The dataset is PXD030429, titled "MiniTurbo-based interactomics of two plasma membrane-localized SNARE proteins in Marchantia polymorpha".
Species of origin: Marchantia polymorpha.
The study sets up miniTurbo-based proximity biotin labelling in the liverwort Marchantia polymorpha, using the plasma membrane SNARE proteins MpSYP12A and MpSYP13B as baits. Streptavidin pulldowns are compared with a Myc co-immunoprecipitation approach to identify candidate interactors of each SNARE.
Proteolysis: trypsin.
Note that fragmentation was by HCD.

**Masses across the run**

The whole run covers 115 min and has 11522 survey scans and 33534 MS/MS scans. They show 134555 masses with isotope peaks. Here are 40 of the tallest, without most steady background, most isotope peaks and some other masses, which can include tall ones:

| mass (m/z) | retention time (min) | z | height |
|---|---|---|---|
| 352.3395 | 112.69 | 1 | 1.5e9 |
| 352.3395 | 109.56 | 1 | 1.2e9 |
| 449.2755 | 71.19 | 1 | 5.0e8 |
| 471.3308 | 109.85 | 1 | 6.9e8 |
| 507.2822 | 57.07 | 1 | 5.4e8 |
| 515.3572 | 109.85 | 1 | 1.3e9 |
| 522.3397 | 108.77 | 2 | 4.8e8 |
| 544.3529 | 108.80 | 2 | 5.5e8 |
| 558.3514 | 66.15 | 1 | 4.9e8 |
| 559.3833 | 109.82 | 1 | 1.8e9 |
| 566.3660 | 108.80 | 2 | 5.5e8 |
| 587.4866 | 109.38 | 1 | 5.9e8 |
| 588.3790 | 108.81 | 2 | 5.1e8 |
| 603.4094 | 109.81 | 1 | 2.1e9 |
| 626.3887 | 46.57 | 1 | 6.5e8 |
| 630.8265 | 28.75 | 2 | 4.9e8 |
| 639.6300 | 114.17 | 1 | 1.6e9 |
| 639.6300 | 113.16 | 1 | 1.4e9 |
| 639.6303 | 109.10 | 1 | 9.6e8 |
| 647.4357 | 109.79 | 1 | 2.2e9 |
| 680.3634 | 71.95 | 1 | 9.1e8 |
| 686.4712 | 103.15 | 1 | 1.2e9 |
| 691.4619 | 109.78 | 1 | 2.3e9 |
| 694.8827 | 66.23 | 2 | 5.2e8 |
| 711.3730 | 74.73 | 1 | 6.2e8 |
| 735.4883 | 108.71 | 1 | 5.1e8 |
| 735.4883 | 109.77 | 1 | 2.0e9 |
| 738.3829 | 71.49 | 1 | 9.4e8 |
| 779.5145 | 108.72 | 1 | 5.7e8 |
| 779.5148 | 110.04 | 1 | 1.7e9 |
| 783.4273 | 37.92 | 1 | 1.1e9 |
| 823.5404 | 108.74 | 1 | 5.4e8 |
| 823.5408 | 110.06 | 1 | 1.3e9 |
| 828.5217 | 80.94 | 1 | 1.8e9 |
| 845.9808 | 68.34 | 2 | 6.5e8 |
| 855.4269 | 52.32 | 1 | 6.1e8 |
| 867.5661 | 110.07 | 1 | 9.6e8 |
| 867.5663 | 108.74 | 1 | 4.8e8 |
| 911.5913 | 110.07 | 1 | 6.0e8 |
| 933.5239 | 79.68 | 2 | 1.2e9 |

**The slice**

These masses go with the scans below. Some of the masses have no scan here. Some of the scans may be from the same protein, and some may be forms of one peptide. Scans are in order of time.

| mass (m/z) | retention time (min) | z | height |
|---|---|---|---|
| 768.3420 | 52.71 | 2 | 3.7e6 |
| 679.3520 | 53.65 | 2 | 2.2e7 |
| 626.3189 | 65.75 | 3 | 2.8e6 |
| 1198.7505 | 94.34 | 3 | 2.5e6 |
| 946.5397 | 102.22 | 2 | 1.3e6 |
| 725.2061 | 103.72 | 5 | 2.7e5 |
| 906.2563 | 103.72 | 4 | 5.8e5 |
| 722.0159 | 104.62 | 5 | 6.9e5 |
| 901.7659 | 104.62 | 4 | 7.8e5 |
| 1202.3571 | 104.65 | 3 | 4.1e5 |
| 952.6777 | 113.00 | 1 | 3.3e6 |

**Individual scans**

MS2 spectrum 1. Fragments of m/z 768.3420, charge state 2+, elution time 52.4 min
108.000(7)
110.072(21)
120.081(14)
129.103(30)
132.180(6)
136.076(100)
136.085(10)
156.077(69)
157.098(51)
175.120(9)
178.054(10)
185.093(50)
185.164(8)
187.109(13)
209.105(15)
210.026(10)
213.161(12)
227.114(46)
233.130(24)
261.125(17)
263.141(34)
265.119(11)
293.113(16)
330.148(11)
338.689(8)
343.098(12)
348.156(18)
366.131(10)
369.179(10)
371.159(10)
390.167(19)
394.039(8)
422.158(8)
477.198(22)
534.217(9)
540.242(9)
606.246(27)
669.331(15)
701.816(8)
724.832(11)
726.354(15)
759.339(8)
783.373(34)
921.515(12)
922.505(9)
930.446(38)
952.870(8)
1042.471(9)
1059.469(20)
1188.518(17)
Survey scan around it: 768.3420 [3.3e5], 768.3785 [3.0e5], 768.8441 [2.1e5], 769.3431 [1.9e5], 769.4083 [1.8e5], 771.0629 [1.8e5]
Assignment: SPYEEFGGGANTVAH
Conf.: 0.99
From: Uncharacterized protein (AXG93_3102s1480, A0A176W9S1)
Ion assignments: y1 = 156.077, y2 = 227.114, y7 = 669.331, y8 = 726.354, y9 = 783.373, y10 = 930.446, y11 = 1059.469, y12 = 1188.518, y14++ = 724.832, b2 = 185.093, b3 = 348.156, b4 = 477.198, b5 = 606.246, y2-H2O = 209.105, y11-NH3 = 1042.471, b3-H2O = 330.148, a2 = 157.098, p-H2O++ = 759.339, PY-CO internal = 233.130, PY internal = 261.125, YE-CO internal = 265.119, YE internal = 293.113, PYE internal = 390.167, YEE internal = 422.158, Imm-H = 110.072, Imm-F = 120.081, Imm-Y = 136.076

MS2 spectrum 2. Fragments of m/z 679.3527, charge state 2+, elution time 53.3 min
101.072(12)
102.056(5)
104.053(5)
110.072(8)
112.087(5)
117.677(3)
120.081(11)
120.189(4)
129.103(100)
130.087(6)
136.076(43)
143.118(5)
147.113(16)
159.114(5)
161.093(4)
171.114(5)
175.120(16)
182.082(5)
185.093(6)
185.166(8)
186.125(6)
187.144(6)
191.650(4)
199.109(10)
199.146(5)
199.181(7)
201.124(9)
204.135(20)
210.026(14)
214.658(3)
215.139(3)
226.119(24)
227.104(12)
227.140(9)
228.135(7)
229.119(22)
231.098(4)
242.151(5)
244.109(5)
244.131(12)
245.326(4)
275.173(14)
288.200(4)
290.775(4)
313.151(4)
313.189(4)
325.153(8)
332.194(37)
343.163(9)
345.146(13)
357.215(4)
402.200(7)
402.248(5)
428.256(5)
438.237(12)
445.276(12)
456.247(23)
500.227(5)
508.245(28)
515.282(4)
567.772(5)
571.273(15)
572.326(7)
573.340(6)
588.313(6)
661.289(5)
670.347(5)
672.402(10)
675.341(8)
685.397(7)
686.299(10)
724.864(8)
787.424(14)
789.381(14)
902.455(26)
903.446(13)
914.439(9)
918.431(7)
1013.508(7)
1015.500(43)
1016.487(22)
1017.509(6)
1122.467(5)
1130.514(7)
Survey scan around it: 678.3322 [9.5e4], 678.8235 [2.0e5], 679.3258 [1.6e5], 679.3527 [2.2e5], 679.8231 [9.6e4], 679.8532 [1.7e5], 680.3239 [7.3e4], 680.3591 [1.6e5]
Assignment: (+42.01)-GDKLDDVQIGAGK
Conf.: 0.99
From: Uncharacterized protein (AXG93_3102s1480, A0A176W9S1)
Ion assignments: y1 = 147.113, y2 = 204.135, y3 = 275.173, y4 = 332.194, y5 = 445.276, y6 = 573.340, y7 = 672.402, y8 = 787.424, y9 = 902.455, y11++ = 572.326, b3 = 343.163, b4 = 456.247, b5 = 571.273, b6 = 686.299, y1-H2O = 129.103, y1-NH3 = 130.087, y2-H2O = 186.125, y5-NH3 = 428.256, b3-H2O = 325.153, b4-H2O = 438.237, p-H2O++ = 670.347, IGA internal = 242.151, DKL internal = 357.215, Imm-Q = 101.072

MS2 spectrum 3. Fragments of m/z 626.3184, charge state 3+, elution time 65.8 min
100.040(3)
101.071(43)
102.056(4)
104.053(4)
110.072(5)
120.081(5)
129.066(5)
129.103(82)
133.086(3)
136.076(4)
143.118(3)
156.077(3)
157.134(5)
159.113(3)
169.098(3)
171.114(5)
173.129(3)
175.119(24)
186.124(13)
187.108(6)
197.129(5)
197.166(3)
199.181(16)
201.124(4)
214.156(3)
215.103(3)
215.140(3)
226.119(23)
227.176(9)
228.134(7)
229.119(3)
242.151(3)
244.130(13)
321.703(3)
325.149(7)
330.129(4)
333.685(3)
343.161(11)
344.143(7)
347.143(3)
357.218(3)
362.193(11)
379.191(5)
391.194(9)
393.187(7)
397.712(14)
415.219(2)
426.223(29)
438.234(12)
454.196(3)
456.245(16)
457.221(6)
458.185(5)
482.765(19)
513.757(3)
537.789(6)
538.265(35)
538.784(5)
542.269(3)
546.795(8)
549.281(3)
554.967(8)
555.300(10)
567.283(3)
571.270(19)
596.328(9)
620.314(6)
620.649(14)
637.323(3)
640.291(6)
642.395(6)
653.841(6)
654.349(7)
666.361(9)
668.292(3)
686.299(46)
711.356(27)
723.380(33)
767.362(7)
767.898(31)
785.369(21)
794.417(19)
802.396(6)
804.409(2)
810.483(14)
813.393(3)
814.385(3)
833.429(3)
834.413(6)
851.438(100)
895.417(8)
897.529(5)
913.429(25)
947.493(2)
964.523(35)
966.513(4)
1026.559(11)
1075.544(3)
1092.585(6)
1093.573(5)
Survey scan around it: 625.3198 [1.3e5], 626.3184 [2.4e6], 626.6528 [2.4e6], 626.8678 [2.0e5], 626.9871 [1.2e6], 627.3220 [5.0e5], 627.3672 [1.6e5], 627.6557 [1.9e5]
Compared with scan 2, the neutral mass is about 519.24 Da heavier. The peaks in common include that scan's b3, b4, b5 and b6. Moved by the same mass: scan 2's y1 to 666.361 (y5 here), y2 to 723.380 (y6 here), y3 to 794.417 (y7 here), y4 to 851.438 (y8 here), y5 to 964.523 (y9 here).
Assignment: (+42.01)-GDKLDDVQIGAGKFSER
Conf.: 0.99
From: Uncharacterized protein (AXG93_3102s1480, A0A176W9S1)
Ion assignments: y1 = 175.119, y3 = 391.194, y4 = 538.265, y5 = 666.361, y5++ = 333.685, y6 = 723.380, y6++ = 362.193, y7 = 794.417, y7++ = 397.712, y8 = 851.438, y8++ = 426.223, y9 = 964.523, y9++ = 482.765, y10 = 1092.585, y10++ = 546.795, y11++ = 596.328, y12++ = 653.841, y13++ = 711.356, y14++ = 767.898, y15+++ = 554.967, b1 = 100.040, b3 = 343.161, b4 = 456.245, b5 = 571.270, b6 = 686.299, b7 = 785.369, b7++ = 393.187, b8 = 913.429, b8++ = 457.221, b9++ = 513.757, b10++ = 542.269, y8-H2O = 833.429, y8-NH3 = 834.413, y9-NH3 = 947.493, y10-H2O++ = 537.789, b3-H2O = 325.149, b4-H2O = 438.234, b6-H2O = 668.292, b7-H2O = 767.362, b8-H2O = 895.417, p-H2O+++ = 620.314, p-NH3+++ = 620.649, GA internal = 129.066, IG-CO internal = 143.118, IG internal = 171.114, GK internal = 186.124, DV-CO internal = 187.108, LD-CO internal = 201.124, QI-CO internal = 214.156, DV internal = 215.103, VQ internal = 228.134, LD internal = 229.119, QI internal = 242.151, DK internal = 244.130, DDV internal = 330.129, LDD internal = 344.143, Imm-Q = 101.071, Imm-E = 102.056, Imm-F = 120.081, y15+++ iso1 = 555.300

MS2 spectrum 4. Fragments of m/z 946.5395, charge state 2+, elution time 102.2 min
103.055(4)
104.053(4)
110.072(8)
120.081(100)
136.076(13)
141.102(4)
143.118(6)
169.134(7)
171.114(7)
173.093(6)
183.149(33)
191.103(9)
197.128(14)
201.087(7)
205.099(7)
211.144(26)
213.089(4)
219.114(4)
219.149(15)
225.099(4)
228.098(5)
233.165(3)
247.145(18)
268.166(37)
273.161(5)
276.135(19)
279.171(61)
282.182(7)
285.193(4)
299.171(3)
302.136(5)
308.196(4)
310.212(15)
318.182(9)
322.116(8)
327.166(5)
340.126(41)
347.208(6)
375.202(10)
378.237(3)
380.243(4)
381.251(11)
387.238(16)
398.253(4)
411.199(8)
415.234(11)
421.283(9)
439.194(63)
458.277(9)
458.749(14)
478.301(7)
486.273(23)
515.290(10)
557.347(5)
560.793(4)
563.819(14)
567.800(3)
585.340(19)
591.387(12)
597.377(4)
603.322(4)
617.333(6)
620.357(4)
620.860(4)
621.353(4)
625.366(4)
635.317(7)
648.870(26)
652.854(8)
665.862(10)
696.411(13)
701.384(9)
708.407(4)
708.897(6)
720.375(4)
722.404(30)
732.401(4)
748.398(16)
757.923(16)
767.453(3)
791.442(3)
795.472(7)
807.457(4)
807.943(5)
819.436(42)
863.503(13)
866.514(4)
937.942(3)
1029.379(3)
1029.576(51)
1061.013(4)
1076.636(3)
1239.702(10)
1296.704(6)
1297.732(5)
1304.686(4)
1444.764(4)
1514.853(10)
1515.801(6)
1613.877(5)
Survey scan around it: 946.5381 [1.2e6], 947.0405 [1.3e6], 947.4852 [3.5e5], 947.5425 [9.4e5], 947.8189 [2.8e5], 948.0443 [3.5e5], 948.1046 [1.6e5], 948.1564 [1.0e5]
Assignment: DSHVPVLAPLPIGFAVFL
Conf.: 0.99
From: Uncharacterized protein (AXG93_3102s1480, A0A176W9S1)
Ion assignments: y2 = 279.171, y3 = 378.237, y8 = 863.503, b3 = 340.126, b4 = 439.194, b6 = 635.317, b7 = 748.398, b8 = 819.436, b9++ = 458.749, b10 = 1029.576, b10++ = 515.290, b11++ = 563.819, b12 = 1239.702, b12++ = 620.357, b13++ = 648.870, b14++ = 722.404, b15++ = 757.923, b16++ = 807.457, b3-H2O = 322.116, a4 = 411.199, a8 = 791.442, IG-CO internal = 143.118, VP-CO internal = 169.134, IG internal = 171.114, PL-CO internal = 183.149, VP internal = 197.128, GF internal = 205.099, PL internal = 211.144, FA internal = 219.114, VF-CO internal = 219.149, SH internal = 225.099, VF internal = 247.145, PIG internal = 268.166, GFA internal = 276.135, LAP internal = 282.182, PLP internal = 308.196, PVL internal = 310.212, IGF internal = 318.182, GFAV internal = 375.202, PVLA internal = 381.251, PIGF internal = 415.234, PLPI internal = 421.283, PVLAP internal = 478.301, PIGFA internal = 486.273, PIGFAV internal = 585.340, PVLAPL internal = 591.387, Imm-H = 110.072, Imm-F = 120.081, b12++ iso1 = 620.860

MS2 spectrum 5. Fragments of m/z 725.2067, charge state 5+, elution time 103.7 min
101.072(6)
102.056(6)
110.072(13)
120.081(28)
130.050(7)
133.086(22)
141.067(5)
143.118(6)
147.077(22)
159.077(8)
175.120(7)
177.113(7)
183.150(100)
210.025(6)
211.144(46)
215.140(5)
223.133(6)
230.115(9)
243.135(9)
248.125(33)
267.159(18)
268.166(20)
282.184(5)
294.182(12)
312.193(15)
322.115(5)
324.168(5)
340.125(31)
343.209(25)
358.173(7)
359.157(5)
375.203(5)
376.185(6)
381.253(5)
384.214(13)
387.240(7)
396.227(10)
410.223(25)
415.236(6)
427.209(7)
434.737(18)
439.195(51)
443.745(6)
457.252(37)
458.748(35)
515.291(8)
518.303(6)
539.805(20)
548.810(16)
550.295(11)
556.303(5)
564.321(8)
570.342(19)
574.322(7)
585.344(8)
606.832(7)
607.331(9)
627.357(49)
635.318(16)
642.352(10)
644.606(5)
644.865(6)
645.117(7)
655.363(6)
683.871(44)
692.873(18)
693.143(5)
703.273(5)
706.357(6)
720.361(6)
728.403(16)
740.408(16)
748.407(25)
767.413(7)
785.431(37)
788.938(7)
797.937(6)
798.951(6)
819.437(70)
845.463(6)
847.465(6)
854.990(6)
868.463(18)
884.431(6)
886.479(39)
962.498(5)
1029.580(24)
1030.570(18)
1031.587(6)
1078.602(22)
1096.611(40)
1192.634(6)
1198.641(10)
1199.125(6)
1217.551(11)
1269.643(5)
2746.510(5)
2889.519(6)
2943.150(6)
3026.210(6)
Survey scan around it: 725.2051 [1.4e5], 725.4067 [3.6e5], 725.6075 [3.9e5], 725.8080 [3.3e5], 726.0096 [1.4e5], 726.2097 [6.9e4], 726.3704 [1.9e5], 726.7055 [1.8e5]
Assignment: DSHVPVLAPLPIGFAVFMVHLATIPITGTGINPAR
Conf.: 0.90
From: a variant or close relative of Uncharacterized protein (AXG93_3102s1480, A0A176W9S1)
Ion assignments: y1 = 175.120, y3 = 343.209, y4 = 457.252, y5 = 570.342, y6 = 627.357, y7 = 728.403, y8 = 785.431, y9 = 886.479, y9++ = 443.745, y11 = 1096.611, y11++ = 548.810, b3 = 340.125, b4 = 439.195, b6 = 635.318, b7 = 748.407, b8 = 819.437, b8++ = 410.223, b9++ = 458.748, b10 = 1029.580, b10++ = 515.291, y8-H2O = 767.413, y8-H2O++ = 384.214, y9-H2O = 868.463, y9-H2O++ = 434.737, y11-H2O = 1078.602, y11-H2O++ = 539.805, b3-H2O = 322.115, TG-H2O internal = 141.067, TG internal = 159.077, PL-CO internal = 183.150, PL internal = 211.144, TI internal = 215.140, PIG internal = 268.166, LAP internal = 282.184, TIP-H2O internal = 294.182, TIP internal = 312.193, SHV internal = 324.168, GFAV internal = 375.203, PVLA internal = 381.253, INPA internal = 396.227, PIGF internal = 415.236, PIGFAV internal = 585.344, Imm-H = 110.072, Imm-F = 120.081

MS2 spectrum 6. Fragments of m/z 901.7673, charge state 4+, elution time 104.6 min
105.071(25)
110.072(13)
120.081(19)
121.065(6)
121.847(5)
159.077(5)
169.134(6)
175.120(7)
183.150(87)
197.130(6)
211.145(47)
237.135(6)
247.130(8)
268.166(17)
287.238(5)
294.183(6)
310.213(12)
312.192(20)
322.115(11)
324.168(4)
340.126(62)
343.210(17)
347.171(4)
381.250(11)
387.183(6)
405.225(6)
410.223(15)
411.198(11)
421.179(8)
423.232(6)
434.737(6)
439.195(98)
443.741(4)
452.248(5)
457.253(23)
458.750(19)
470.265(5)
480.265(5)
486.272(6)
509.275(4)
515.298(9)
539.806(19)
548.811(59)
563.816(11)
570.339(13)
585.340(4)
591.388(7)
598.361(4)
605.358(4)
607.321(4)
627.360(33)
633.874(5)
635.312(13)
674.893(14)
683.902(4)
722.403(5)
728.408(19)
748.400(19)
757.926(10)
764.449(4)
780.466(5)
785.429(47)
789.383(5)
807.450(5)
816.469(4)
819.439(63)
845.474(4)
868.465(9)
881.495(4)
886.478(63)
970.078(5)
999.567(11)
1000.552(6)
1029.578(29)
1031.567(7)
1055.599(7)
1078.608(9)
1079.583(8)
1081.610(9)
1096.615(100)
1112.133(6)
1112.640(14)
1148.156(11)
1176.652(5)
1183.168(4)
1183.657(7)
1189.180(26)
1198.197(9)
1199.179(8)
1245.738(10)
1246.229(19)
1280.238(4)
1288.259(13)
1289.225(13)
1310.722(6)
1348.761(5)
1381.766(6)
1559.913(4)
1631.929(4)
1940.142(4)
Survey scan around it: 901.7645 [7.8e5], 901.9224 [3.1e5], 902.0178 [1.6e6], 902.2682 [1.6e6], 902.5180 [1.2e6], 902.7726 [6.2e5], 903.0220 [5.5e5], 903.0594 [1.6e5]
Compared with scan 4, the neutral mass is about 1711.98 Da heavier. The peaks in common include that scan's b7, b8, b9++, b10, b10++, b11++, b14++ and b15++.
Assignment: DSHVPVLAPLPIGFAVFLVHLATIPITGTGINPAR
Conf.: 0.99
From: Uncharacterized protein (AXG93_3102s1480, A0A176W9S1)
Ion assignments: y1 = 175.120, y3 = 343.210, y4 = 457.253, y5 = 570.339, y6 = 627.360, y7 = 728.408, y8 = 785.429, y9 = 886.478, y9++ = 443.741, y10 = 999.567, y11 = 1096.615, y11++ = 548.811, y12++ = 605.358, y16 = 1631.929, y16++ = 816.469, y23++ = 1183.168, b3 = 340.126, b4 = 439.195, b6 = 635.312, b7 = 748.400, b8 = 819.439, b8++ = 410.223, b9++ = 458.750, b10 = 1029.578, b10++ = 515.298, b11++ = 563.816, b14++ = 722.403, b15++ = 757.926, b20++ = 1055.599, b21++ = 1112.133, y9-H2O = 868.465, y9-H2O++ = 434.737, y11-H2O = 1078.608, y11-NH3 = 1079.583, y11-H2O++ = 539.806, b3-H2O = 322.115, b23-H2O++ = 1189.180, a4 = 411.198, a6 = 607.321, TG internal = 159.077, VP-CO internal = 169.134, PL-CO internal = 183.150, VP internal = 197.130, PL internal = 211.145, HV internal = 237.135, PIG internal = 268.166, TIP-H2O internal = 294.183, PVL internal = 310.213, TIP internal = 312.192, SHV internal = 324.168, PVLA internal = 381.250, PITGT internal = 470.265, PIGFA internal = 486.272, PIGFAV internal = 585.340, PVLAPL internal = 591.388, Imm-H = 110.072, Imm-F = 120.081, b21++ iso1 = 1112.640

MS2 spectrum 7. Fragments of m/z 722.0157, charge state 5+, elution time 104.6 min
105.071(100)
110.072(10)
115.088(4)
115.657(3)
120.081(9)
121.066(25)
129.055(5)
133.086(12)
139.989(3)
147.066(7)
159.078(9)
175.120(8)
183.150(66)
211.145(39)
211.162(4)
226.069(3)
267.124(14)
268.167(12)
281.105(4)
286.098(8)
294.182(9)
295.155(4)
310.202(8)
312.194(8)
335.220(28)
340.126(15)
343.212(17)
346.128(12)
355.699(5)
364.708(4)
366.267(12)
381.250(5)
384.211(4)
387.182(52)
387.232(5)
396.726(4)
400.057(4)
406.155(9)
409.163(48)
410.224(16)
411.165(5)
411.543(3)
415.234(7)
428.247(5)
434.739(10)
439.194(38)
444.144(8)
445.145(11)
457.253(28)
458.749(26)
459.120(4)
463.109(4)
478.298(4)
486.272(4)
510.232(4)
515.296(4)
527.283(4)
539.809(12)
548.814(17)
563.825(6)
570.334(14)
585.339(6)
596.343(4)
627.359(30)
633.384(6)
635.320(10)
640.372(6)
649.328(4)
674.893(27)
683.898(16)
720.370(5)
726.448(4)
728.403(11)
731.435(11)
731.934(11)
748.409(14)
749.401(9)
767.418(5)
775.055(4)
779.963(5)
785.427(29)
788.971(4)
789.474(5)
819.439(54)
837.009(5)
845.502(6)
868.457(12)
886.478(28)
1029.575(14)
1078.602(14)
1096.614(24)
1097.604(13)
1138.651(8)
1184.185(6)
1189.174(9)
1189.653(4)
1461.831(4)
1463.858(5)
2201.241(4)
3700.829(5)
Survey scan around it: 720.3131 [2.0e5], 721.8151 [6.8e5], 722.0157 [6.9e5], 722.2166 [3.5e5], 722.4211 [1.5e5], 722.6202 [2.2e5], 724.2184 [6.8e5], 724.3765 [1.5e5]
Assignment: DSHVPVLAPLPIGFAVFLVHLATIPITGTGINPAR at M+2
Conf.: 0.99
From: Uncharacterized protein (AXG93_3102s1480, A0A176W9S1)
Ion assignments: y1 = 175.120, y3 = 343.212, y4 = 457.253, y5 = 570.334, y6 = 627.359, y7 = 728.403, y7++ = 364.708, y8 = 785.427, y9 = 886.478, y11 = 1096.614, y11++ = 548.814, b3 = 340.126, b4 = 439.194, b6 = 635.320, b7 = 748.409, b8 = 819.439, b8++ = 410.224, b9++ = 458.749, b10 = 1029.575, b10++ = 515.296, b11++ = 563.825, y7-H2O++ = 355.699, y8-H2O = 767.418, y8-H2O++ = 384.211, y9-H2O = 868.457, y9-H2O++ = 434.739, y11-H2O = 1078.602, y11-H2O++ = 539.809, y12-H2O++ = 596.343, b22-H2O++ = 1138.651, b23-H2O++ = 1189.174, PIG internal = 268.167, TIP-H2O internal = 294.182, TIP internal = 312.194, PVLA internal = 381.250, PIGF internal = 415.234, PIGFA internal = 486.272, PITGTG internal = 527.283, PIGFAV internal = 585.339, Imm-H = 110.072, Imm-F = 120.081

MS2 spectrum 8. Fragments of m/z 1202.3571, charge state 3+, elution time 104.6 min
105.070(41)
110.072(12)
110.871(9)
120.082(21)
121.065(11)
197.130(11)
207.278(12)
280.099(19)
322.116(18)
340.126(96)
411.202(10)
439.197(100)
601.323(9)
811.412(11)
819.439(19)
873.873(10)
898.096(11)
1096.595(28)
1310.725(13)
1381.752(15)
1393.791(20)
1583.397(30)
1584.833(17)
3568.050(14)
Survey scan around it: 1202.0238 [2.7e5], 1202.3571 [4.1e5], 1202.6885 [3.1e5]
Assignment: DSHVPVLAPLPIGFAVFLVHLATIPITGTGINPAR at M+1
Conf.: 0.60
From: Uncharacterized protein (AXG93_3102s1480, A0A176W9S1), if the peptide is right
Ion assignments: y11 = 1096.595, y13 = 1310.725, y14 = 1381.752, y31++ = 1583.397, b3 = 340.126, b4 = 439.197, b8 = 819.439, b3-H2O = 322.116, VP internal = 197.130, Imm-H = 110.072, Imm-F = 120.082

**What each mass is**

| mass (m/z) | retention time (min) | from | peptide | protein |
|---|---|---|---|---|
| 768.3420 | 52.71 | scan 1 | SPYEEFGGGANTVAH | Uncharacterized protein (A0A176W9S1) |
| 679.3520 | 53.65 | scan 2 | (+42.01)-GDKLDDVQIGAGK | Uncharacterized protein (A0A176W9S1) |
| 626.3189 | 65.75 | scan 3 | (+42.01)-GDKLDDVQIGAGKFSER | Uncharacterized protein (A0A176W9S1) |
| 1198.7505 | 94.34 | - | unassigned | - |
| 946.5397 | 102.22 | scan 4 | DSHVPVLAPLPIGFAVFL | Uncharacterized protein (A0A176W9S1) |
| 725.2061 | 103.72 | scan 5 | DSHVPVLAPLPIGFAVFMVHLATIPITGTGINPAR | a variant or close relative of Uncharacterized protein (A0A176W9S1) |
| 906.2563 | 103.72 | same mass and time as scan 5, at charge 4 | DSHVPVLAPLPIGFAVFMVHLATIPITGTGINPAR | a variant or close relative of Uncharacterized protein (A0A176W9S1) |
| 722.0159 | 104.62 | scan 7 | DSHVPVLAPLPIGFAVFLVHLATIPITGTGINPAR at M+2 | Uncharacterized protein (A0A176W9S1) |
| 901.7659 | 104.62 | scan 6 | DSHVPVLAPLPIGFAVFLVHLATIPITGTGINPAR | Uncharacterized protein (A0A176W9S1) |
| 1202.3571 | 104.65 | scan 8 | DSHVPVLAPLPIGFAVFLVHLATIPITGTGINPAR at M+1 (uncertain) | Uncharacterized protein (A0A176W9S1), if the peptide is right |
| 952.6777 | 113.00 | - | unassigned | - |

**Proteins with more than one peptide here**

- Scans 1, 2, 3, 4, 5, 6 and 7: 6 peptides of Uncharacterized protein (AXG93_3102s1480, A0A176W9S1) or of its close relatives. Scan 8 may belong here too.